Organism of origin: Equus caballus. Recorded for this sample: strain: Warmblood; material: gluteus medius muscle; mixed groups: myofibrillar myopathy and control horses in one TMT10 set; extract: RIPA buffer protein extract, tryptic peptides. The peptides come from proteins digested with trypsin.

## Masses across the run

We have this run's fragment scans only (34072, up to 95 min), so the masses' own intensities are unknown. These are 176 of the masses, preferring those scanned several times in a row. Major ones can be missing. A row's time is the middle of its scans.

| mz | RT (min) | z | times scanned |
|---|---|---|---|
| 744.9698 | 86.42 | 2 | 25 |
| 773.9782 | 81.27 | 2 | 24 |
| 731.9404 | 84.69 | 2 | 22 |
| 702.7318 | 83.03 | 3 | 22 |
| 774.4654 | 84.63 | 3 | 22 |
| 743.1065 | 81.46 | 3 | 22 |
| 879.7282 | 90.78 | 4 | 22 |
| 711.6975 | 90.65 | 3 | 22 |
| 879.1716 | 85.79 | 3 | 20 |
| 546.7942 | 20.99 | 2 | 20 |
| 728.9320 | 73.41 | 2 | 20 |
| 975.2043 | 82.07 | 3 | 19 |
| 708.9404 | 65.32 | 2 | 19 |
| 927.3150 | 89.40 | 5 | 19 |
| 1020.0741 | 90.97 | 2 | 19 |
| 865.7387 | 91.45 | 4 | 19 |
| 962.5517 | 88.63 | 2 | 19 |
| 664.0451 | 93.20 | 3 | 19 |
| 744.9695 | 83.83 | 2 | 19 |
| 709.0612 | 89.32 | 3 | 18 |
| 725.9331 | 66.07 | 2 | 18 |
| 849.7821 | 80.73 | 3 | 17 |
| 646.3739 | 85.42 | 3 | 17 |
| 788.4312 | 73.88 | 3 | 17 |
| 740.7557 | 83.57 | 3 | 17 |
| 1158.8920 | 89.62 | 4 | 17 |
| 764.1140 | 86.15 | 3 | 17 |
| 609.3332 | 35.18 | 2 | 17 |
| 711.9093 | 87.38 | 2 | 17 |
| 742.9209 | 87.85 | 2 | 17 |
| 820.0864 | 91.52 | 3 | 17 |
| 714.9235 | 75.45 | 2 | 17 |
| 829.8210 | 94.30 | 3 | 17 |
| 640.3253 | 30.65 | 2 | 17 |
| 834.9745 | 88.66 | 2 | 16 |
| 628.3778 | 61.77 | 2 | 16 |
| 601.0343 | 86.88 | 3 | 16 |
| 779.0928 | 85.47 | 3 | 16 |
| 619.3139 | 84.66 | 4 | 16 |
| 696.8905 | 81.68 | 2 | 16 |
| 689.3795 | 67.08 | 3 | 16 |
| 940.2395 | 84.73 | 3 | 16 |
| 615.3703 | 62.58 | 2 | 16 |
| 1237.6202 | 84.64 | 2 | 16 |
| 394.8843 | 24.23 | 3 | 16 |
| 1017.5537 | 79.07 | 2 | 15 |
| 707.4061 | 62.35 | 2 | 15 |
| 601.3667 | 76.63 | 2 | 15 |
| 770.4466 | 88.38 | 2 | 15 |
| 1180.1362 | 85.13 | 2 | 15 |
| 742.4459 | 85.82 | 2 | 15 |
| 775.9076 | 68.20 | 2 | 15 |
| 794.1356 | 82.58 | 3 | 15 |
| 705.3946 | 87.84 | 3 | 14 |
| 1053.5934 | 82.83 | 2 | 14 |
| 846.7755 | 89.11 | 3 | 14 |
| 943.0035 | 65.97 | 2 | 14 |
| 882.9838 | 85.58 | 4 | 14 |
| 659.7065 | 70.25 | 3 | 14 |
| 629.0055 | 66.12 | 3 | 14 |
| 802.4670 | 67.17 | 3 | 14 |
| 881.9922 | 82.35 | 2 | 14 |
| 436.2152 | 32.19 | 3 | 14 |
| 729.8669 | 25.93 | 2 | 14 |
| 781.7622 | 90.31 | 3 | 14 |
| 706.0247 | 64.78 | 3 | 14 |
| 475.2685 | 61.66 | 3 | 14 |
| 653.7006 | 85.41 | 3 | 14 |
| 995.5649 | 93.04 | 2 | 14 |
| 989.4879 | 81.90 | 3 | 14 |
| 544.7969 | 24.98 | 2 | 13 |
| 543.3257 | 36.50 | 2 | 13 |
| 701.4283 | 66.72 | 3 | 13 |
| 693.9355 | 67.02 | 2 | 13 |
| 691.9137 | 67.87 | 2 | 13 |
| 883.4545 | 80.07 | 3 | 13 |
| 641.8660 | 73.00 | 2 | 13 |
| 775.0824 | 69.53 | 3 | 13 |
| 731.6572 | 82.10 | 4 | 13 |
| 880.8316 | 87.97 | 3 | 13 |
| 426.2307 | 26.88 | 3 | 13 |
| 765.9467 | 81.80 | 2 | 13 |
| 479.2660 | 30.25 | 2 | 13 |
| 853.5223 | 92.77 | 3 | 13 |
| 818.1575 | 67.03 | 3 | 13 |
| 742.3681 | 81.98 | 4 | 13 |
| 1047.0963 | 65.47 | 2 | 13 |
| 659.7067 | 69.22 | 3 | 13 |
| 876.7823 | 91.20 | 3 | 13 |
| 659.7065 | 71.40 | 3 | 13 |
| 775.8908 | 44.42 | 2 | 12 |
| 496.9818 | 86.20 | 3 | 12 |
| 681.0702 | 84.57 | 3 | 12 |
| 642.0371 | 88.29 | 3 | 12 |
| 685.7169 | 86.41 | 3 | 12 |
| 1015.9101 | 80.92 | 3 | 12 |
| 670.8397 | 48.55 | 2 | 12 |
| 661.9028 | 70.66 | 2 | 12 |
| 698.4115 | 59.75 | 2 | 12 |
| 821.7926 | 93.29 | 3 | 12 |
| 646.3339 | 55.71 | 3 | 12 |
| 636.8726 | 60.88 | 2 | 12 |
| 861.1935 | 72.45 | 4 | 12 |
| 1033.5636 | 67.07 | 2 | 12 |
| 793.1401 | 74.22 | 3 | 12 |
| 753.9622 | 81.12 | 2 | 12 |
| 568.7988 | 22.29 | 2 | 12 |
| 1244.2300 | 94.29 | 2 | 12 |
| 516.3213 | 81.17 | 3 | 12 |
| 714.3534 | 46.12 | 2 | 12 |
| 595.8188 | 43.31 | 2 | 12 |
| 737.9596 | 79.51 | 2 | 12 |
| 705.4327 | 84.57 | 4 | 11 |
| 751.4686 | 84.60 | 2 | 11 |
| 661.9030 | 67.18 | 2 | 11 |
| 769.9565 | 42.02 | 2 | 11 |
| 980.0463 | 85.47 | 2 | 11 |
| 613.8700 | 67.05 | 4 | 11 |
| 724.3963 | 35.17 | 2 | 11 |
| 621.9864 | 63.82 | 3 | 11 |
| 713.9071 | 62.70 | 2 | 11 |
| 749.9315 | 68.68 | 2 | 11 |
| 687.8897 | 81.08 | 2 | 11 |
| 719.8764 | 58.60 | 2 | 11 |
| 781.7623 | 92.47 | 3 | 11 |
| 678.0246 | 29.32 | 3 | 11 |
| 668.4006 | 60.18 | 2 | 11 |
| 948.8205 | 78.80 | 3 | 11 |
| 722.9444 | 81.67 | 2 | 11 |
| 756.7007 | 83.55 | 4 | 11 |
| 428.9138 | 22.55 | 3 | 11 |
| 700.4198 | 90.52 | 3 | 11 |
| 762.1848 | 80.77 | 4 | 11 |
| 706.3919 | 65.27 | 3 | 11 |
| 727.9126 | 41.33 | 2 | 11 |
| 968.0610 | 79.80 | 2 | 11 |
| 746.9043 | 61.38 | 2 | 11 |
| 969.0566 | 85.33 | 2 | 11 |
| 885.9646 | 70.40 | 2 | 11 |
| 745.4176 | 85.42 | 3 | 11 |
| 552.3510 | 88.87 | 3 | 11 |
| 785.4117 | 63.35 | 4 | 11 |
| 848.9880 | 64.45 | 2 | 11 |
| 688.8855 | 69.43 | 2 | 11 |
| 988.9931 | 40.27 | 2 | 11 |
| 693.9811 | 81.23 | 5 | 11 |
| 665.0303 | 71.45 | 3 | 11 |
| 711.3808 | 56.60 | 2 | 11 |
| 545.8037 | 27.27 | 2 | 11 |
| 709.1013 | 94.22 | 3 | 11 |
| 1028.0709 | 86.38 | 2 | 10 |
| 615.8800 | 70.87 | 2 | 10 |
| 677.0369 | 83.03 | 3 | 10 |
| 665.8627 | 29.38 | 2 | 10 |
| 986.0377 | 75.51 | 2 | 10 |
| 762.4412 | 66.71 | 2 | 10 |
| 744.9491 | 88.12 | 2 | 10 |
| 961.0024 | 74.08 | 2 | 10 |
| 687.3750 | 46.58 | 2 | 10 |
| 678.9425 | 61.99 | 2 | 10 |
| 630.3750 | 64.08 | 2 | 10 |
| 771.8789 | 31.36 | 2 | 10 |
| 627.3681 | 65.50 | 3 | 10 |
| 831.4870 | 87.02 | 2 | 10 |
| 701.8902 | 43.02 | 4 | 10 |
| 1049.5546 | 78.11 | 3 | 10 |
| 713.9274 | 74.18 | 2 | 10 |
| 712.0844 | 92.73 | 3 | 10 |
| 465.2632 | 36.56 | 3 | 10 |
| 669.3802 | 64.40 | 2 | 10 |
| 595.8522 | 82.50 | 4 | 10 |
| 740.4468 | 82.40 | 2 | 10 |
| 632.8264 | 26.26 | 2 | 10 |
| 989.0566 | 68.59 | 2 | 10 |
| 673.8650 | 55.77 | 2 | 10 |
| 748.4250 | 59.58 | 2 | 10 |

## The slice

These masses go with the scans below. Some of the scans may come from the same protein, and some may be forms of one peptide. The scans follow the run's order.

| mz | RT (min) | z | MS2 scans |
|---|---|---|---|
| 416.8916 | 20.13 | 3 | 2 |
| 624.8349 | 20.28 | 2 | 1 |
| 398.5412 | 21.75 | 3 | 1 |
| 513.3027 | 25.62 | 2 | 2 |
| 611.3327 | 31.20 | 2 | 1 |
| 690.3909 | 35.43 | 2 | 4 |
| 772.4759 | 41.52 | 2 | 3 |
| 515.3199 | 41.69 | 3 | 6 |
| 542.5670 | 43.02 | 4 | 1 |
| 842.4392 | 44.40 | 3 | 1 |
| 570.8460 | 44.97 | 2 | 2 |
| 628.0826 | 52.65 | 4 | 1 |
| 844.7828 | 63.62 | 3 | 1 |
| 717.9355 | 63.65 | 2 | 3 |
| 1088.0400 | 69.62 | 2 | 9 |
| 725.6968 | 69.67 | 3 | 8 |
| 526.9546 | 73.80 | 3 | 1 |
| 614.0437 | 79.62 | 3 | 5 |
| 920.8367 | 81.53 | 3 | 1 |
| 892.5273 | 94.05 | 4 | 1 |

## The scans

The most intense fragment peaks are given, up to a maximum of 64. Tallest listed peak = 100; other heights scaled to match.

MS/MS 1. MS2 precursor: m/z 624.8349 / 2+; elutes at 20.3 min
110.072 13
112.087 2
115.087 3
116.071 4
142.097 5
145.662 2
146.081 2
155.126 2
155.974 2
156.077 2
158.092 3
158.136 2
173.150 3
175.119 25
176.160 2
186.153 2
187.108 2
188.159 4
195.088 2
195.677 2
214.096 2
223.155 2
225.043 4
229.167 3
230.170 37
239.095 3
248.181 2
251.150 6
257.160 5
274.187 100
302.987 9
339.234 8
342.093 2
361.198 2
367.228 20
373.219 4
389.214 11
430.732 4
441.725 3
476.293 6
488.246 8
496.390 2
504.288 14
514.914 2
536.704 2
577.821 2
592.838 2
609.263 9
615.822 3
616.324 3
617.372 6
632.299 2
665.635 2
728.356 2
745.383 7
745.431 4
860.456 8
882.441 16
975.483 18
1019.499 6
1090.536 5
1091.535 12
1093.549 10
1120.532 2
Top hit: (tmt)-HHLQDDVR
Match confidence: 0.99
From: Prostaglandin E synthase 2 (A0A9L0RCU6)
Peak labels: 110.072 = imm. H | 112.087 = imm. R-NH3 | 158.092 = y1-NH3 | 175.119 = y1 | 223.155 = internal HL-CO | 230.170 = cleaved tag | 251.150 = internal HL | 257.160 = y2-NH3 | 274.187 = y2 | 339.234 = a1 | 367.228 = b1 | 373.219 = b4^2 | 389.214 = y3 | 430.732 = b5^2 | 441.725 = y7^2 | 476.293 = a2 | 488.246 = b6^2 | 504.288 = b2 | 616.324 = p-NH3^2 | 617.372 = b3 | 632.299 = y5 | 728.356 = y6-NH3 | 745.383 = y6 | 745.431 = b4 | 860.456 = b5 | 882.441 = y7 | 975.483 = b6

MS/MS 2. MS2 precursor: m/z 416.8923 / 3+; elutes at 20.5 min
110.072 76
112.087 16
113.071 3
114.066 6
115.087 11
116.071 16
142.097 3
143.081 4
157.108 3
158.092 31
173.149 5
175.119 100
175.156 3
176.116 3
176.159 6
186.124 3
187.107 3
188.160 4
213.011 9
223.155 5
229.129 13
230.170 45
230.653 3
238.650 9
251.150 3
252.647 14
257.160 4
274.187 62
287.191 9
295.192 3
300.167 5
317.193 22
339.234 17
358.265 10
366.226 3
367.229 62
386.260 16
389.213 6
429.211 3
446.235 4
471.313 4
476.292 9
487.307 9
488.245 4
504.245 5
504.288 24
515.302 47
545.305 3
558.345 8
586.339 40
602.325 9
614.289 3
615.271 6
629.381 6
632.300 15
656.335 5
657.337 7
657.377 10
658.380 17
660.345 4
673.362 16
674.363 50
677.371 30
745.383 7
The same neutral mass as scan 1, in a different charge state and at about the same time. Recurring here: scan 1's b1, b2, b6^2, y1, y2, y3, y5 and y6.
Top hit: (tmt)-HHLQDDVR
Match confidence: 0.99
From: Prostaglandin E synthase 2 (A0A9L0RCU6)
Peak labels: 110.072 = imm. H | 112.087 = imm. R-NH3 | 157.108 = y1-H2O | 158.092 = y1-NH3 | 175.119 = y1 | 223.155 = internal HL-CO | 230.170 = cleaved tag | 251.150 = internal HL | 252.647 = b2^2 | 257.160 = y2-NH3 | 274.187 = y2 | 339.234 = a1 | 367.229 = b1 | 389.213 = y3 | 476.292 = a2 | 488.245 = b6^2 | 504.245 = y4 | 504.288 = b2 | 614.289 = y5-H2O | 615.271 = y5-NH3 | 632.300 = y5 | 745.383 = y6

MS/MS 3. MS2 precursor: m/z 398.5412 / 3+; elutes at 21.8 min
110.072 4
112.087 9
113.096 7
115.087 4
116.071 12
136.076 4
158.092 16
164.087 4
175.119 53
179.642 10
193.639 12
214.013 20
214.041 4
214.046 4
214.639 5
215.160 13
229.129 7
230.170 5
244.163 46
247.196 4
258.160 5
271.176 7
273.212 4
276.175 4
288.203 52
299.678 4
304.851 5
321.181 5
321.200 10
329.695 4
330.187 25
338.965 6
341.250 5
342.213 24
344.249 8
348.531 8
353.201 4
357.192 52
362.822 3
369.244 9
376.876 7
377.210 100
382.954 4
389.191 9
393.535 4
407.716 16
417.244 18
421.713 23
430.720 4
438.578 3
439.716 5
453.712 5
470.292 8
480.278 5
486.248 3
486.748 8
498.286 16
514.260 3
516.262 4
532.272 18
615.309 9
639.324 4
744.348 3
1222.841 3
Top hit: (tmt)-REM(ox)DELR
Match confidence: 0.99
From: Coiled-coil domain-containing protein 25 (CCDC25, A0A9L0RNQ9)
Peak labels: 112.087 = imm. R-NH3 | 158.092 = y1-NH3 | 175.119 = y1 | 193.639 = b1^2 | 230.170 = cleaved tag | 258.160 = b2^2 | 271.176 = y2-NH3 | 288.203 = y2 | 377.210 = p-CH4SO^3 | 389.191 = b4^2 | 417.244 = y3 | 453.712 = b5^2 | 498.286 = b2-NH3 | 514.260 = y4-H2O | 532.272 = y4 | 615.309 = y5-CH4SO | 744.348 = y6-CH4SO

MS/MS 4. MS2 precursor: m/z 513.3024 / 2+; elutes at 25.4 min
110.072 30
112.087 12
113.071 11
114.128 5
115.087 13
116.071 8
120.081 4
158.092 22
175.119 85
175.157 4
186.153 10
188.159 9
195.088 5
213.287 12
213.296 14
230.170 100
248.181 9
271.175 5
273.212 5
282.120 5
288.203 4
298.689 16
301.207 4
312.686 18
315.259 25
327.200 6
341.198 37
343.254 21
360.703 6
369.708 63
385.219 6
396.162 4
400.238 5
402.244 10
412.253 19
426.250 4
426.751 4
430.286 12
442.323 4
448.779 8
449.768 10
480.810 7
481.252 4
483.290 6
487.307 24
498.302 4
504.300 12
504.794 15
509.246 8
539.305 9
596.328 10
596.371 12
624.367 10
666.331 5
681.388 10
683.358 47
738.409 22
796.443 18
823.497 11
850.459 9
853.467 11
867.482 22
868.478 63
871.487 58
Top hit: (tmt)-ISGHGGLR
Match confidence: 0.99
From: NADH dehydrogenase [ubiquinone] 1 alpha subcomplex subunit 12 (NDUFA12, F6UTA5)
Peak labels: 110.072 = imm. H | 112.087 = imm. R-NH3 | 158.092 = y1-NH3 | 175.119 = y1 | 195.088 = internal GH | 230.170 = cleaved tag | 271.175 = y2-NH3 | 282.120 = internal SGH | 288.203 = y2 | 312.686 = b4^2 | 315.259 = a1 | 341.198 = b5^2 | 343.254 = b1 | 360.703 = b6-H2O^2 | 369.708 = b6^2 | 385.219 = y4-NH3 | 402.244 = y4 | 426.250 = b7^2 | 426.751 = b7^2 13C | 430.286 = b2 | 487.307 = b3 | 504.300 = p-H2O^2 | 504.794 = p-NH3^2 | 539.305 = y5 | 596.328 = y6 | 596.371 = a4 | 624.367 = b4 | 666.331 = y7-NH3 | 681.388 = b5 | 683.358 = y7 | 738.409 = b6

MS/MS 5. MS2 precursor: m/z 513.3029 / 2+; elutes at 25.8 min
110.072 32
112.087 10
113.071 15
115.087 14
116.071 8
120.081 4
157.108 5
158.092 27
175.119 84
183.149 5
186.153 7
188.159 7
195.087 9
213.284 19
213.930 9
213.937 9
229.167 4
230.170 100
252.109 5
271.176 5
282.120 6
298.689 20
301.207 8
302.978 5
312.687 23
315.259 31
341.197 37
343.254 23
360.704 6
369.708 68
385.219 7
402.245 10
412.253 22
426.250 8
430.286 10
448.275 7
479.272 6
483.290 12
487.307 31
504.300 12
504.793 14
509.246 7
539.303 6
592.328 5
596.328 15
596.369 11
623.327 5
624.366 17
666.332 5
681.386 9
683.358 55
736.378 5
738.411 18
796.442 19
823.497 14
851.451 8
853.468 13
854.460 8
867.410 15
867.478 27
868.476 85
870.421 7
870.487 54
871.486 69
The same precursor as scan 4 and at about the same time. Shared peaks include that scan's b6, b6^2, b7^2, y1, y4, y5, y6 and y7.
Top hit: (tmt)-ISGHGGLR
Match confidence: 0.99
From: NADH dehydrogenase [ubiquinone] 1 alpha subcomplex subunit 12 (NDUFA12, F6UTA5)
Peak labels: 110.072 = imm. H | 112.087 = imm. R-NH3 | 157.108 = y1-H2O | 158.092 = y1-NH3 | 175.119 = y1 | 195.087 = internal GH | 230.170 = cleaved tag | 252.109 = internal GHG | 271.176 = y2-NH3 | 282.120 = internal SGH | 312.687 = b4^2 | 315.259 = a1 | 341.197 = b5^2 | 343.254 = b1 | 360.704 = b6-H2O^2 | 369.708 = b6^2 | 385.219 = y4-NH3 | 402.245 = y4 | 426.250 = b7^2 | 430.286 = b2 | 487.307 = b3 | 504.300 = p-H2O^2 | 504.793 = p-NH3^2 | 539.303 = y5 | 596.328 = y6 | 596.369 = a4 | 624.366 = b4 | 666.332 = y7-NH3 | 681.386 = b5 | 683.358 = y7 | 738.411 = b6

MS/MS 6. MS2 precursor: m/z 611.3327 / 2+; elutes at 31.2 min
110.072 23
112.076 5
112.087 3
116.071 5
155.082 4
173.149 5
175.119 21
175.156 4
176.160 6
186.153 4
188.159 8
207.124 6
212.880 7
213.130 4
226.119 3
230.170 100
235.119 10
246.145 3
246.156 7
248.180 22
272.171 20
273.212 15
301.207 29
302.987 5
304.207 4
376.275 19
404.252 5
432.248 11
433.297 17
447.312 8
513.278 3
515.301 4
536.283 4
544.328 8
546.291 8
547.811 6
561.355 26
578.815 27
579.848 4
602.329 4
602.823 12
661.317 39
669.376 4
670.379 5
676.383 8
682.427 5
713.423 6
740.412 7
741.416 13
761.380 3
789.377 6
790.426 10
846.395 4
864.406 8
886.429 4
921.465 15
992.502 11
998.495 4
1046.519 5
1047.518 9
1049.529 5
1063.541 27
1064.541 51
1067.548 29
Top hit: (tmt)-AMNDQGK(tmt)
Match confidence: 0.99
From: Prostaglandin E synthase 2 (A0A9L0RCU6)
Peak labels: 230.170 = cleaved tag | 273.212 = a1 | 301.207 = b1 | 376.275 = y1 | 404.252 = a2 | 432.248 = b2 | 433.297 = y2 | 544.328 = y3-NH3 | 546.291 = b3 | 561.355 = y3 | 602.329 = p-H2O^2 | 602.823 = p-NH3^2 | 661.317 = b4 | 676.383 = y4 | 761.380 = a5 | 789.377 = b5 | 790.426 = y5 | 846.395 = b6 | 921.465 = y6

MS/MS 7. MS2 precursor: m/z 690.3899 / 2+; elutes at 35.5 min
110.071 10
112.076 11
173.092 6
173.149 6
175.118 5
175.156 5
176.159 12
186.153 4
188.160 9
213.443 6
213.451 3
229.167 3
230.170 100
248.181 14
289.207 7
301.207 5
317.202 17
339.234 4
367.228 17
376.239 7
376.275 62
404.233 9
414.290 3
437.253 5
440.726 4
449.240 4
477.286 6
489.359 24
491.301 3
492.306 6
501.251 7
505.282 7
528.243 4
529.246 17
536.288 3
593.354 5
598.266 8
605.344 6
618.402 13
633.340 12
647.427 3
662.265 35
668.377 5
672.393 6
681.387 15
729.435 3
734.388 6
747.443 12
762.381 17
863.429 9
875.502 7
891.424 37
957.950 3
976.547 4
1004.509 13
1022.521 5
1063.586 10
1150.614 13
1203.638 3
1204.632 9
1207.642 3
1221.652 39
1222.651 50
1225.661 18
Top hit: (tmt)-SSTQEEIK(tmt)
Match confidence: 0.99
From: Cofilin 2 (CFL2, F7CT91)
Peak labels: 230.170 = cleaved tag | 289.207 = a1 | 317.202 = b1 | 376.239 = a2 | 376.275 = y1 | 404.233 = b2 | 477.286 = a3 | 489.359 = y2 | 505.282 = b3 | 605.344 = a4 | 618.402 = y3 | 633.340 = b4 | 681.387 = p-H2O^2 | 729.435 = y4-H2O | 734.388 = a5 | 747.443 = y4 | 762.381 = b5 | 863.429 = a6 | 875.502 = y5 | 891.424 = b6 | 976.547 = y6 | 1004.509 = b7 | 1063.586 = y7

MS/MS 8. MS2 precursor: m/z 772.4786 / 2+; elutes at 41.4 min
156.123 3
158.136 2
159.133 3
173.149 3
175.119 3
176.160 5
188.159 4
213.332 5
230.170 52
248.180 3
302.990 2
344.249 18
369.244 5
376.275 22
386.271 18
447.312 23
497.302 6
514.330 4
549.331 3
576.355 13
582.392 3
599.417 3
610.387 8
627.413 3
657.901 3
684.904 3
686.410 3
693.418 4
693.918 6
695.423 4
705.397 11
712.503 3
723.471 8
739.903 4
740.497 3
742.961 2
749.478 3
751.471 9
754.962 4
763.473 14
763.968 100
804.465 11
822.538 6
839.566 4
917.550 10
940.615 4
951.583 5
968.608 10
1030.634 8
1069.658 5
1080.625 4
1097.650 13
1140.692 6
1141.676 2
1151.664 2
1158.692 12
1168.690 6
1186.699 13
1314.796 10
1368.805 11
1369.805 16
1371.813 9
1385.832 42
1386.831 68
Top hit: (tmt)-RQIIVEEAK(tmt)
Match confidence: 0.99
From: Cofilin 2 (CFL2, F7CT91)
Peak labels: 230.170 = cleaved tag | 376.275 = y1 | 386.271 = b1 | 447.312 = y2 | 497.302 = b2-NH3 | 514.330 = b2 | 549.331 = b7^2 | 576.355 = y3 | 599.417 = a3 | 610.387 = b3-NH3 | 627.413 = b3 | 705.397 = y4 | 712.503 = a4 | 723.471 = b4-NH3 | 740.497 = b4 | 763.473 = p-H2O^2 | 763.968 = p-NH3^2 | 804.465 = y5 | 822.538 = b5-NH3 | 839.566 = b5 | 917.550 = y6 | 940.615 = a6 | 951.583 = b6-NH3 | 968.608 = b6 | 1030.634 = y7 | 1069.658 = a7 | 1080.625 = b7-NH3 | 1097.650 = b7 | 1140.692 = y8-H2O | 1151.664 = b8-NH3 | 1158.692 = y8 | 1168.690 = b8

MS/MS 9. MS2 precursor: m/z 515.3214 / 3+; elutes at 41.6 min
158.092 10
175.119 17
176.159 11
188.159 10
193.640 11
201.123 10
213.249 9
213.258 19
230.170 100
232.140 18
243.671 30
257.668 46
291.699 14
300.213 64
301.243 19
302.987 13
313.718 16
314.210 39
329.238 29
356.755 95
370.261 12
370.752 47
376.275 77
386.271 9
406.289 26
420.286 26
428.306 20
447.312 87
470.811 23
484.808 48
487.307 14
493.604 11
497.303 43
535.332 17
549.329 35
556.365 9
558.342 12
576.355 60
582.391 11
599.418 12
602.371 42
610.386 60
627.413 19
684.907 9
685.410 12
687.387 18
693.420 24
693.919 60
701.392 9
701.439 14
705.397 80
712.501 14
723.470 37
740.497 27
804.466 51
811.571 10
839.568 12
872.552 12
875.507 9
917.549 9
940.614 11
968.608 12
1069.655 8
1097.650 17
Same neutral mass as scan 8, in a different charge state and at about the same time. Recurring here: that scan's b7, b7^2, y1, y2, y3, y4, y5 and y6.
Top hit: (tmt)-RQIIVEEAK(tmt)
Match confidence: 0.99
From: Cofilin 2 (CFL2, F7CT91)
Peak labels: 193.640 = b1^2 | 230.170 = cleaved tag | 257.668 = b2^2 | 314.210 = b3^2 | 370.752 = b4^2 | 376.275 = y1 | 386.271 = b1 | 420.286 = b5^2 | 447.312 = y2 | 484.808 = b6^2 | 497.303 = b2-NH3 | 549.329 = b7^2 | 558.342 = y3-H2O | 576.355 = y3 | 599.418 = a3 | 610.386 = b3-NH3 | 627.413 = b3 | 687.387 = y4-H2O | 705.397 = y4 | 712.501 = a4 | 723.470 = b4-NH3 | 740.497 = b4 | 804.466 = y5 | 811.571 = a5 | 839.568 = b5 | 917.549 = y6 | 940.614 = a6 | 968.608 = b6 | 1069.655 = a7 | 1097.650 = b7

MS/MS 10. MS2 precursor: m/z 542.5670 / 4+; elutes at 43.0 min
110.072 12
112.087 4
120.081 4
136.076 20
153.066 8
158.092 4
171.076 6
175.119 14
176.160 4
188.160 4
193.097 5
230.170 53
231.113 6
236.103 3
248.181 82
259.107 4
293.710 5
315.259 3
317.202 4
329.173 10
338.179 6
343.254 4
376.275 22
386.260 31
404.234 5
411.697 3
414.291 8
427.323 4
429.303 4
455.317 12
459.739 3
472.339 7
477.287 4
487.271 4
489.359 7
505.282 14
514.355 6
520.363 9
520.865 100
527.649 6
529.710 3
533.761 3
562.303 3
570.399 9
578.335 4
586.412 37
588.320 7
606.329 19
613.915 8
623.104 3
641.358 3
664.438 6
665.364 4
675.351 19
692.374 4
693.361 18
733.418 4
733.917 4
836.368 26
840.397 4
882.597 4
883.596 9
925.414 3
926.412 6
Top hit: (tmt)-SSTTSM(ox)TSVPK(tmt)PLK(tmt)
Match confidence: 0.99
From: 26S proteasome non-ATPase regulatory subunit 2 (PSMD2, F6UQI3)
Peak labels: 230.170 = cleaved tag | 293.710 = y3^2 | 317.202 = b1 | 376.275 = y1 | 404.234 = b2 | 427.323 = internal PK(tmt)-CO | 455.317 = internal PK(tmt) | 472.339 = y4^2 | 477.287 = a3 | 487.271 = b3-H2O | 489.359 = y2 | 505.282 = b3 | 520.865 = y5^2 | 570.399 = y6^2 | 578.335 = a4 | 586.412 = y3 | 588.320 = b4-H2O | 606.329 = b4 | 613.915 = y7^2 | 664.438 = y8^2 | 665.364 = a5 | 675.351 = b5-H2O | 693.361 = b5 | 840.397 = b6

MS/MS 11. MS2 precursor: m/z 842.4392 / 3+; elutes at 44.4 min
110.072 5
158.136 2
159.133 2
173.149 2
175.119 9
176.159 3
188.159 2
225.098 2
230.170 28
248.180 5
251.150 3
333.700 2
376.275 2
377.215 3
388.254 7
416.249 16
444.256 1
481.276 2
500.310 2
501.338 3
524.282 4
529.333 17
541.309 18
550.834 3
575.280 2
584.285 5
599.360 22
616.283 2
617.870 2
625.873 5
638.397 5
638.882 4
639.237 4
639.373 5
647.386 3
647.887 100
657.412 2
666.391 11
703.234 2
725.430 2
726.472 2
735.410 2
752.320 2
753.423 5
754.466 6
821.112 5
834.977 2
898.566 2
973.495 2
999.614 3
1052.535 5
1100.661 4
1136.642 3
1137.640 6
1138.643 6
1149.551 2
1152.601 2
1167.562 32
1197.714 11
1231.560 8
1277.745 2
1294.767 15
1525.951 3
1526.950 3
Top hit: (tmt)-WLHSM(ox)TDDPPTTK(tmt)PPTAR
Match confidence: 0.99
From: NADH dehydrogenase [ubiquinone] 1 alpha subcomplex subunit 12 (NDUFA12, F6UTA5)
Peak labels: 110.072 = imm. H | 175.119 = y1 | 225.098 = internal HS | 230.170 = cleaved tag | 251.150 = internal LH | 333.700 = b3^2 | 377.215 = b4^2 | 388.254 = a1 | 416.249 = b1 | 444.256 = y4 | 500.310 = y7^2 | 501.338 = a2 | 524.282 = y5-NH3 | 529.333 = b2 | 541.309 = y5 | 550.834 = y8^2 | 599.360 = y9^2 | 616.283 = b8^2 | 638.397 = a3 | 638.882 = y10-H2O^2 | 639.373 = y10-NH3^2 | 647.887 = y10^2 | 657.412 = internal PTTK(tmt) | 666.391 = b3 | 725.430 = a4 | 735.410 = b4-H2O | 753.423 = b4 | 754.466 = internal PPTTK(tmt) | 821.112 = p-CH4SO^3 | 898.566 = y6 | 999.614 = y7 | 1052.535 = b7-CH4SO | 1100.661 = y8 | 1167.562 = b8-CH4SO | 1197.714 = y9 | 1231.560 = b8 | 1277.745 = y10-NH3 | 1294.767 = y10

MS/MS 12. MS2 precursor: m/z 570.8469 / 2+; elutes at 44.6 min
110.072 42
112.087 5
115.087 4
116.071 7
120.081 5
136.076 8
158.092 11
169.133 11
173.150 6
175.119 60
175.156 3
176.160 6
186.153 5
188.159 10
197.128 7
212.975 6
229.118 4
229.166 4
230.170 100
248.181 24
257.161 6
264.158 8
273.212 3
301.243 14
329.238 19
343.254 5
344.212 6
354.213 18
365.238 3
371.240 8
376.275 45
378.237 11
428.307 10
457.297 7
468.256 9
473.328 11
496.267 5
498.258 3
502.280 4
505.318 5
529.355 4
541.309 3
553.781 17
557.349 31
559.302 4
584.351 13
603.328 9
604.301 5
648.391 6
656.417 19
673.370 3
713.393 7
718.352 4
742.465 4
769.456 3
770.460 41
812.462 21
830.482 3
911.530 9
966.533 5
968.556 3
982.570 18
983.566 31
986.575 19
Top hit: (tmt)-VVEVNPVR
Match confidence: 0.99
From: Prostaglandin E synthase 2 (A0A9L0RCU6)
Peak labels: 112.087 = imm. R-NH3 | 158.092 = y1-NH3 | 175.119 = y1 | 230.170 = cleaved tag | 257.161 = y2-NH3 | 301.243 = a1 | 329.238 = b1 | 354.213 = y3-NH3 | 371.240 = y3 | 428.307 = b2 | 468.256 = y4-NH3 | 529.355 = a3 | 557.349 = b3 | 584.351 = y5 | 656.417 = b4 | 713.393 = y6 | 742.465 = a5 | 770.460 = b5 | 812.462 = y7

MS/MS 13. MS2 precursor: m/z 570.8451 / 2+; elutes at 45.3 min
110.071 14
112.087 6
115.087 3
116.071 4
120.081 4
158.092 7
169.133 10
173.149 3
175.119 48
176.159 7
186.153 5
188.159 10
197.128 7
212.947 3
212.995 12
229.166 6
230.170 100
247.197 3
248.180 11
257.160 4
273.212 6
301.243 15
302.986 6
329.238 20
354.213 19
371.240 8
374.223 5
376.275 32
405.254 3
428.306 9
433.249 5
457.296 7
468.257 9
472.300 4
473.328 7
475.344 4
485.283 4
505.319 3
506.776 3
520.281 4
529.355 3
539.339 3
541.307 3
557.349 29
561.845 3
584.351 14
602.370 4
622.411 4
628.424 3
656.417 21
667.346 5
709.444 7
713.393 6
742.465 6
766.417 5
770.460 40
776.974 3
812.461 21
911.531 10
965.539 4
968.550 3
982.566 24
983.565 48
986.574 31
Same precursor as scan 12. Shared peaks include that scan's b3, b4, b5, y1, y3, y5, y6 and y7.
Top hit: (tmt)-VVEVNPVR
Match confidence: 0.99
From: Prostaglandin E synthase 2 (A0A9L0RCU6)
Peak labels: 112.087 = imm. R-NH3 | 158.092 = y1-NH3 | 175.119 = y1 | 230.170 = cleaved tag | 257.160 = y2-NH3 | 301.243 = a1 | 329.238 = b1 | 354.213 = y3-NH3 | 371.240 = y3 | 428.306 = b2 | 468.257 = y4-NH3 | 485.283 = y4 | 529.355 = a3 | 539.339 = b3-H2O | 557.349 = b3 | 561.845 = p-H2O^2 | 584.351 = y5 | 628.424 = a4 | 656.417 = b4 | 713.393 = y6 | 742.465 = a5 | 770.460 = b5 | 812.461 = y7

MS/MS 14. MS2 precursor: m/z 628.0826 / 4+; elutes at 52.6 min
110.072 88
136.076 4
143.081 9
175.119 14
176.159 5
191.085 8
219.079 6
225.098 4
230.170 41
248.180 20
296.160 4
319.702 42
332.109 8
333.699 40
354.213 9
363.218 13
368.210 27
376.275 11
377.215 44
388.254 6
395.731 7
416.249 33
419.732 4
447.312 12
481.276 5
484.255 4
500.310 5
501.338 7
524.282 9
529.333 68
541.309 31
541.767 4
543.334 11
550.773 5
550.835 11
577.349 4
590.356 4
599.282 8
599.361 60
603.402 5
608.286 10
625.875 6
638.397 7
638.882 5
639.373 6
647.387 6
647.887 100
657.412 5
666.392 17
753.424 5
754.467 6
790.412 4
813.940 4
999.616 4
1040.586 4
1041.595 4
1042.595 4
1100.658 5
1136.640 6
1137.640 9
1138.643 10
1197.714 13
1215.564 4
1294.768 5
Against scan 11, the neutral mass is about 15.99 Da lighter. Recurring here: scan 11's y7, y7^2, y8, y8^2, y9, y9^2, y10 and y10^2. Moved by the same mass, divided by the ion's charge: scan 11's b8 to 1215.564, b8^2 to 608.286.
Top hit: (tmt)-WLHSMTDDPPTTK(tmt)PPTAR
Match confidence: 0.99
From: NADH dehydrogenase [ubiquinone] 1 alpha subcomplex subunit 12 (NDUFA12, F6UTA5)
Peak labels: 110.072 = imm. H | 175.119 = y1 | 191.085 = internal SM-CO | 219.079 = internal SM | 225.098 = internal HS | 230.170 = cleaved tag | 296.160 = internal PPT | 332.109 = internal TDD | 333.699 = b3^2 | 368.210 = b4-H2O^2 | 377.215 = b4^2 | 388.254 = a1 | 416.249 = b1 | 484.255 = b6-H2O^2 | 500.310 = y7^2 | 501.338 = a2 | 524.282 = y5-NH3 | 529.333 = b2 | 541.309 = y5 | 541.767 = b7-H2O^2 | 550.773 = b7^2 | 550.835 = y8^2 | 590.356 = y9-H2O^2 | 599.282 = b8-H2O^2 | 599.361 = y9^2 | 608.286 = b8^2 | 638.397 = a3 | 638.882 = y10-H2O^2 | 639.373 = y10-NH3^2 | 647.887 = y10^2 | 657.412 = internal PTTK(tmt) | 666.392 = b3 | 753.424 = b4 | 754.467 = internal PPTTK(tmt) | 999.616 = y7 | 1100.658 = y8 | 1197.714 = y9 | 1215.564 = b8 | 1294.768 = y10

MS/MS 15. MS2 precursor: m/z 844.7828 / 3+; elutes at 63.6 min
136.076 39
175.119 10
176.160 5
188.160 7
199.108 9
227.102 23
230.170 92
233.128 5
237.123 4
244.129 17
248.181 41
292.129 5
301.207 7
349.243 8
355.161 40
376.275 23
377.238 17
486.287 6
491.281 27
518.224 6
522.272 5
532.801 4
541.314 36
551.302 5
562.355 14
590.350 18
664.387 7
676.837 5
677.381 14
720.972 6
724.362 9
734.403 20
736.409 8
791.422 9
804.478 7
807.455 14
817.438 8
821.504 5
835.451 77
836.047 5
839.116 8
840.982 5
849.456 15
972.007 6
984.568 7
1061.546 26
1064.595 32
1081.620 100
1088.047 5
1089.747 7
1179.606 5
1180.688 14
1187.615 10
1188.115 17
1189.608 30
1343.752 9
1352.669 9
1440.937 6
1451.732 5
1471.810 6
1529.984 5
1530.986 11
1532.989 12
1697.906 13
Top hit: (tmt)-FNVSGTPEQYVPYSTTRK(tmt)
Match confidence: 0.99
From: NADH dehydrogenase [ubiquinone] 1 alpha subcomplex subunit 12 (NDUFA12, F6UTA5)
Peak labels: 136.076 = imm. Y | 199.108 = internal TP | 227.102 = internal PE | 230.170 = cleaved tag | 244.129 = internal VSG | 292.129 = internal QY | 349.243 = a1 | 355.161 = internal PEQ | 376.275 = y1 | 377.238 = b1 | 491.281 = b2 | 518.224 = internal PEQY | 532.801 = y7-NH3^2 | 541.314 = y7^2 | 562.355 = a3 | 590.350 = b3 | 677.381 = b4 | 734.403 = b5 | 736.409 = y10^2 | 804.478 = y5-NH3 | 807.455 = a6 | 817.438 = b6-H2O | 821.504 = y5 | 835.451 = b6 | 839.116 = p-NH3^3 | 849.456 = y12^2 | 972.007 = y15^2 | 984.568 = y6 | 1061.546 = b8 | 1064.595 = y7-NH3 | 1081.620 = y7 | 1180.688 = y8 | 1189.608 = b9 | 1343.752 = y9 | 1352.669 = b10 | 1451.732 = b11 | 1471.810 = y10 | 1697.906 = y12

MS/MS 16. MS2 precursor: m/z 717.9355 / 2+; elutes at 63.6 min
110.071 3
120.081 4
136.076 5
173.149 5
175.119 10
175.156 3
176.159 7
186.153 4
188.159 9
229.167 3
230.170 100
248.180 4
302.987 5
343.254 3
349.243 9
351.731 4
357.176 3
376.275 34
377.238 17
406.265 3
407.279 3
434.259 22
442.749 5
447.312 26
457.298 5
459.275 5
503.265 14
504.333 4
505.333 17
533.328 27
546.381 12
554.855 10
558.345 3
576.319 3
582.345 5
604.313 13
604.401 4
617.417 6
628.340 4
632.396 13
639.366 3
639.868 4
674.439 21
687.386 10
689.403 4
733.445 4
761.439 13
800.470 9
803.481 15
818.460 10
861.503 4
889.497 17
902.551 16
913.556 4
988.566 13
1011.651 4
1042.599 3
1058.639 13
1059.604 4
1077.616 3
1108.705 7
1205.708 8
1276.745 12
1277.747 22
Top hit: (tmt)-FGVVEGAVAK(tmt)
Match confidence: 0.99
From: Prostaglandin E synthase 2 (A0A9L0RCU6)
Peak labels: 120.081 = imm. F | 230.170 = cleaved tag | 349.243 = a1 | 357.176 = internal VEGA | 376.275 = y1 | 377.238 = b1 | 406.265 = a2 | 434.259 = b2 | 447.312 = y2 | 505.333 = a3 | 533.328 = b3 | 546.381 = y3 | 604.401 = a4 | 617.417 = y4 | 632.396 = b4 | 674.439 = y5 | 733.445 = a5 | 761.439 = b5 | 803.481 = y6 | 818.460 = b6 | 861.503 = a7 | 889.497 = b7 | 902.551 = y7 | 988.566 = b8 | 1058.639 = y9 | 1059.604 = b9
Probable co-eluting peptide: (tmt)-TQVELLEPPTPALK(tmt)R, 3+, precursor 717.43. Ions: 175.119 = y1 | 459.275 = b2 | 558.345 = b3 | 687.386 = b4 | 800.470 = b5 | 913.556 = b6 | 1011.651 = y7 | 1042.599 = b7 | 1108.705 = y8

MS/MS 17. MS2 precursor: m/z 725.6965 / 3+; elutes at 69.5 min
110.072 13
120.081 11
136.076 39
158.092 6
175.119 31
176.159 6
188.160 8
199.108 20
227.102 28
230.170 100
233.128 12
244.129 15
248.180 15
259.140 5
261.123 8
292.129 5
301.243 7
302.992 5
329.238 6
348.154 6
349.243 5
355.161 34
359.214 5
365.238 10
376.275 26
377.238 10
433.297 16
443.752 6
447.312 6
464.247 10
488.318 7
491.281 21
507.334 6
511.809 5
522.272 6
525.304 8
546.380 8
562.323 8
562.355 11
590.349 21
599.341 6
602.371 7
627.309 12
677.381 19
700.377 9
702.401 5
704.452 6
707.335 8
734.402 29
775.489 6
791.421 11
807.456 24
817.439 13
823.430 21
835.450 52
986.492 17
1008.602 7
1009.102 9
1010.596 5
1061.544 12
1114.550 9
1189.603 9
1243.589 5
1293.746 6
Against scan 15, the neutral mass is about 357.26 Da lighter. Recurring here: scan 15's b1, b2, b3, b4, b5, b6, b8 and b9. Moved by the same mass: that scan's y5 to 464.247 (y4 here), y6 to 627.309 (y5 here), y8 to 823.430 (y7 here), y9 to 986.492 (y8 here), y10 to 1114.550 (y9 here).
Top hit: (tmt)-FNVSGTPEQYVPYSTTR
Match confidence: 0.99
From: NADH dehydrogenase [ubiquinone] 1 alpha subcomplex subunit 12 (NDUFA12, F6UTA5)
Peak labels: 120.081 = imm. F | 136.076 = imm. Y | 158.092 = y1-NH3 | 175.119 = y1 | 199.108 = internal TP | 227.102 = internal PE | 230.170 = cleaved tag | 233.128 = internal PY-CO | 244.129 = internal VSG | 259.140 = y2-NH3 | 261.123 = internal PY | 292.129 = internal QY | 348.154 = internal PYS | 349.243 = a1 | 355.161 = internal PEQ | 377.238 = b1 | 464.247 = y4 | 491.281 = b2 | 562.355 = a3 | 590.349 = b3 | 627.309 = y5 | 677.381 = b4 | 707.335 = y6-NH3 | 734.402 = b5 | 807.456 = a6 | 817.439 = b6-H2O | 823.430 = y7 | 835.450 = b6 | 986.492 = y8 | 1061.544 = b8 | 1114.550 = y9 | 1189.603 = b9 | 1243.589 = y10

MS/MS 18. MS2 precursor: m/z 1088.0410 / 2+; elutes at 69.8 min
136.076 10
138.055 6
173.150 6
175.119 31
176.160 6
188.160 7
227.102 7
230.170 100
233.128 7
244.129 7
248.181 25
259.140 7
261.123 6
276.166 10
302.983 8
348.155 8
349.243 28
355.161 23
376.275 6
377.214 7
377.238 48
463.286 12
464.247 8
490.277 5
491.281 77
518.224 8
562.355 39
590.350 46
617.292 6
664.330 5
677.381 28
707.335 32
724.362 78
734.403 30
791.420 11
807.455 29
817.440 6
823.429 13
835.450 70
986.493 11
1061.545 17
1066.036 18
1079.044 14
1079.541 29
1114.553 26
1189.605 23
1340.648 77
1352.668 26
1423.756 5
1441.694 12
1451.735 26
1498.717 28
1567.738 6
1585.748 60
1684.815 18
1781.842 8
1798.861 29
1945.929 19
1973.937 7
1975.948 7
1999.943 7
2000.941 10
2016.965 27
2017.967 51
The same neutral mass as scan 17, at another charge and at about the same time. Shared peaks include that scan's b6, b8, b9, y1, y4, y7, y8 and y9.
Top hit: (tmt)-FNVSGTPEQYVPYSTTR
Match confidence: 0.99
From: NADH dehydrogenase [ubiquinone] 1 alpha subcomplex subunit 12 (NDUFA12, F6UTA5)
Peak labels: 136.076 = imm. Y | 175.119 = y1 | 227.102 = internal PE | 230.170 = cleaved tag | 233.128 = internal PY-CO | 244.129 = internal VSG | 259.140 = y2-NH3 | 261.123 = internal PY | 276.166 = y2 | 348.155 = internal PYS | 349.243 = a1 | 355.161 = internal PEQ | 377.214 = y3 | 377.238 = b1 | 463.286 = a2 | 464.247 = y4 | 491.281 = b2 | 518.224 = internal PEQY | 562.355 = a3 | 590.350 = b3 | 617.292 = internal PEQYV | 677.381 = b4 | 707.335 = y6-NH3 | 724.362 = y6 | 734.403 = b5 | 807.455 = a6 | 817.440 = b6-H2O | 823.429 = y7 | 835.450 = b6 | 986.493 = y8 | 1061.545 = b8 | 1079.044 = p-H2O^2 | 1079.541 = p-NH3^2 | 1114.553 = y9 | 1189.605 = b9 | 1340.648 = y11 | 1352.668 = b10 | 1441.694 = y12 | 1451.735 = b11 | 1498.717 = y13 | 1567.738 = y14-H2O | 1585.748 = y14 | 1684.815 = y15 | 1781.842 = b14-NH3

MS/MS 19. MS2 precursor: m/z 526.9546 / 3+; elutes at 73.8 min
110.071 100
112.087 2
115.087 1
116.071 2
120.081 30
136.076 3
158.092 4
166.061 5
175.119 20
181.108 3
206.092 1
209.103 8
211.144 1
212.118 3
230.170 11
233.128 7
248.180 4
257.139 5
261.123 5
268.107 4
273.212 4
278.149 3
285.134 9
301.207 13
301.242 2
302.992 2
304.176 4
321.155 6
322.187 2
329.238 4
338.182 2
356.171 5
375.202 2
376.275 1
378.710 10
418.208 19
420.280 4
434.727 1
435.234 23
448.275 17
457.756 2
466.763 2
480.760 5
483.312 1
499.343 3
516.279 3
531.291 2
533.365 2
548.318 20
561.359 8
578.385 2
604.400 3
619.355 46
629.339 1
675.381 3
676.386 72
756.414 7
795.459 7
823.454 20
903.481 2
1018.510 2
Top hit: (tmt)-AFLDFHALPYR
Match confidence: 0.99
From: Prostaglandin E synthase 2 (A0A9L0RCU6)
Peak labels: 110.071 = imm. H | 112.087 = imm. R-NH3 | 120.081 = imm. F | 136.076 = imm. Y | 158.092 = y1-NH3 | 175.119 = y1 | 181.108 = internal HA-CO | 209.103 = internal HA | 211.144 = internal LP | 230.170 = cleaved tag | 233.128 = internal PY-CO | 257.139 = internal FH-CO | 261.123 = internal PY | 273.212 = a1 | 285.134 = internal FH | 301.207 = b1 | 321.155 = y2-NH3 | 322.187 = internal HAL | 338.182 = y2 | 356.171 = internal FHA | 378.710 = y6^2 | 418.208 = y3-NH3 | 420.280 = a2 | 435.234 = y3 | 448.275 = b2 | 480.760 = b6^2 | 516.279 = b7^2 | 531.291 = y4-NH3 | 533.365 = a3 | 548.318 = y4 | 561.359 = b3 | 619.355 = y5 | 676.386 = b4 | 756.414 = y6 | 795.459 = a5 | 823.454 = b5 | 903.481 = y7 | 1018.510 = y8

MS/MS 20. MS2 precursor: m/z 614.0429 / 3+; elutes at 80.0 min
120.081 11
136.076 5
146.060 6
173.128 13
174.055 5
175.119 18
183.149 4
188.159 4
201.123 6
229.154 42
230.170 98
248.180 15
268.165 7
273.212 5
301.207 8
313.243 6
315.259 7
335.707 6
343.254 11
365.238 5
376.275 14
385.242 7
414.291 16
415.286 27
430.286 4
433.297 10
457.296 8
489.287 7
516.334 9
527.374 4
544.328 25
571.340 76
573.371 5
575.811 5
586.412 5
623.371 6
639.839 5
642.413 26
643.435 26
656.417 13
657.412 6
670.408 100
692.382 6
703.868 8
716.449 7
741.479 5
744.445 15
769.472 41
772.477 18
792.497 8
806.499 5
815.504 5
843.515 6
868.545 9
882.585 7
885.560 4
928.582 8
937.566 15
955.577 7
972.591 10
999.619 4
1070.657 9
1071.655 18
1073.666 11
Top hit: (tmt)-LGGNVVVSLEGK(tmt)PL
Match confidence: 0.99
From: Cofilin 2 (CFL2, F7CT91)
Peak labels: 173.128 = internal SL-CO | 201.123 = internal SL | 229.154 = y2 | 230.170 = cleaved tag | 315.259 = a1 | 343.254 = b1 | 385.242 = internal VVVS | 415.286 = internal GK(tmt) | 457.296 = b3 | 544.328 = internal EGK(tmt) | 571.340 = b4 | 586.412 = y3 | 642.413 = a5 | 643.435 = y4 | 657.412 = internal LEGK(tmt) | 670.408 = b5 | 741.479 = a6 | 769.472 = b6 | 772.477 = y5 | 806.499 = b12^2 | 868.545 = b7 | 885.560 = y6 | 937.566 = b8-H2O | 955.577 = b8 | 972.591 = y7 | 1071.655 = y8
Probable co-eluting peptide: (tmt)-ALIEILATR, 2+, precursor 614.89. Ions: 175.119 = y1 | 414.291 = b2 | 527.374 = b3 | 573.371 = y5 | 656.417 = b4 | 882.585 = b6 | 928.582 = y8

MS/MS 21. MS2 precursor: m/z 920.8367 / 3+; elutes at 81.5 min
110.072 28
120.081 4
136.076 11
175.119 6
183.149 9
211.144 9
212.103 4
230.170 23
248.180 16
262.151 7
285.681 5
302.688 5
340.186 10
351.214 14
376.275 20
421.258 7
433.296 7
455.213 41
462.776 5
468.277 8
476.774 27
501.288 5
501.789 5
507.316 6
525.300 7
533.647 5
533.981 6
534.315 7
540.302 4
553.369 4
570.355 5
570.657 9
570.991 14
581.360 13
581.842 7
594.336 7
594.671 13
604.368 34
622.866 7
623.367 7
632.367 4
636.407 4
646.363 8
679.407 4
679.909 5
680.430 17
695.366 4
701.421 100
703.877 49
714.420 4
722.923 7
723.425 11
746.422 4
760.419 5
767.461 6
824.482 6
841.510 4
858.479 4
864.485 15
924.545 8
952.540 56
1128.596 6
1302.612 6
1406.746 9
Top hit: (tmt)-THLVSGQPLEDIITYYPPMK(tmt)
Match confidence: 0.99
From: Prostaglandin E synthase 2 (A0A9L0RCU6)
Peak labels: 110.072 = imm. H | 136.076 = imm. Y | 183.149 = internal PL-CO | 211.144 = internal PL | 230.170 = cleaved tag | 302.688 = y3^2 | 340.186 = internal PLE | 351.214 = y4^2 | 376.275 = y1 | 455.213 = internal PLED | 468.277 = b2 | 476.774 = b7^2 | 507.316 = y2 | 525.300 = b8^2 | 553.369 = a3 | 581.360 = b3 | 581.842 = b9^2 | 604.368 = y3 | 646.363 = b10^2 | 680.430 = b4 | 695.366 = b11-NH3^2 | 701.421 = y4 | 703.877 = b11^2 | 760.419 = b12^2 | 767.461 = b5 | 824.482 = b6 | 858.479 = b14-H2O^2 | 864.485 = y5 | 924.545 = a7 | 952.540 = b7 | 1128.596 = y7 | 1406.746 = b11

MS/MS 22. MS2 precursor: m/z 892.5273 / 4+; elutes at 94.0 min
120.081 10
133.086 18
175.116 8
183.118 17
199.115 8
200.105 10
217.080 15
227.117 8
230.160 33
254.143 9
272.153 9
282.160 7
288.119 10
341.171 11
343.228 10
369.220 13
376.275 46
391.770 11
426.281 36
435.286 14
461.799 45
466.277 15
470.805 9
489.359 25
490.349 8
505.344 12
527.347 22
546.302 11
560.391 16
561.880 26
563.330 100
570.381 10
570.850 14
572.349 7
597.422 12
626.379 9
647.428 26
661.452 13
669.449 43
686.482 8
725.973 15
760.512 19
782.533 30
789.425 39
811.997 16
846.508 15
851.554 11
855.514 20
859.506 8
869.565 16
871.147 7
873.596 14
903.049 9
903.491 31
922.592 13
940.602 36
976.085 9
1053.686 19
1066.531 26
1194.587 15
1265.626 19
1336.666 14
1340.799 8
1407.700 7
Top hit: (tmt)-K(tmt)VPILLAQEGDSLQQLNDSSVIISALK(tmt)
Match confidence: 0.90
From: Prostaglandin E synthase 2 (A0A9L0RCU6)
Peak labels: 376.275 = y1 | 489.359 = y2 | 560.391 = y3 | 597.422 = b7^2 | 647.428 = y4 | 661.452 = b8^2 | 725.973 = b9^2 | 760.512 = y5 | 811.997 = b11^2 | 846.508 = b12-H2O^2 | 855.514 = b12^2 | 873.596 = y6 | 903.049 = b13-H2O^2 | 976.085 = b14^2

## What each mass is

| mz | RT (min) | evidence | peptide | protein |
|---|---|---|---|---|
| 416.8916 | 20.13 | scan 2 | (tmt)-HHLQDDVR | Prostaglandin E synthase 2 (A0A9L0RCU6) |
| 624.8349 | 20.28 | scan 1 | (tmt)-HHLQDDVR | Prostaglandin E synthase 2 (A0A9L0RCU6) |
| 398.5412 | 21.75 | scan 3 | (tmt)-REM(ox)DELR | CCDC25 |
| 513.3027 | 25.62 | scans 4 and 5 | (tmt)-ISGHGGLR | NDUFA12 |
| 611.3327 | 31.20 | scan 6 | (tmt)-AMNDQGK(tmt) | Prostaglandin E synthase 2 (A0A9L0RCU6) |
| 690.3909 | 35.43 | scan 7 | (tmt)-SSTQEEIK(tmt) | CFL2 |
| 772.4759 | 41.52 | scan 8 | (tmt)-RQIIVEEAK(tmt) | CFL2 |
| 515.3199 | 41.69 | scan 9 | (tmt)-RQIIVEEAK(tmt) | CFL2 |
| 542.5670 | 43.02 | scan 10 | (tmt)-SSTTSM(ox)TSVPK(tmt)PLK(tmt) | PSMD2 |
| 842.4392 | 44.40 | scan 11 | (tmt)-WLHSM(ox)TDDPPTTK(tmt)PPTAR | NDUFA12 |
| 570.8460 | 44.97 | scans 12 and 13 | (tmt)-VVEVNPVR | Prostaglandin E synthase 2 (A0A9L0RCU6) |
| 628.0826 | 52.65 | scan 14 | (tmt)-WLHSMTDDPPTTK(tmt)PPTAR | NDUFA12 |
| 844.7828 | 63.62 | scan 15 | (tmt)-FNVSGTPEQYVPYSTTRK(tmt) | NDUFA12 |
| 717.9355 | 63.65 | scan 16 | (tmt)-FGVVEGAVAK(tmt) | Prostaglandin E synthase 2 (A0A9L0RCU6) |
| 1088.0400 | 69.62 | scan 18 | (tmt)-FNVSGTPEQYVPYSTTR | NDUFA12 |
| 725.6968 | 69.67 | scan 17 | (tmt)-FNVSGTPEQYVPYSTTR | NDUFA12 |
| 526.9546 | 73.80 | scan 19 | (tmt)-AFLDFHALPYR | Prostaglandin E synthase 2 (A0A9L0RCU6) |
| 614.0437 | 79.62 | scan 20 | (tmt)-LGGNVVVSLEGK(tmt)PL | CFL2 |
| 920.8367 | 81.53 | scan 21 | (tmt)-THLVSGQPLEDIITYYPPMK(tmt) | Prostaglandin E synthase 2 (A0A9L0RCU6) |
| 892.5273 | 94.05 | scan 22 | (tmt)-K(tmt)VPILLAQEGDSLQQLNDSSVIISALK(tmt) | Prostaglandin E synthase 2 (A0A9L0RCU6) |

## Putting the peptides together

- Scans 1, 2, 6, 12, 13, 16, 19, 21 and 22: 7 peptides of Prostaglandin E synthase 2 (A0A9L0RCU6). These scans cover residues 90-108, 119-172, 242-251 and 269-276 of its 347 residues.
- Scans 4, 5, 11, 14, 15, 17 and 18: 4 peptides of NADH dehydrogenase [ubiquinone] 1 alpha subcomplex subunit 12 (NDUFA12, F6UTA5). These scans cover residues 14-21, 89-106 and 115-132 of its 145 residues.
- Scans 7, 8, 9 and 20: 3 peptides of Cofilin 2 (CFL2, F7CT91). These scans cover residues 23-30, 45-53 and 153-166 of its 166 residues.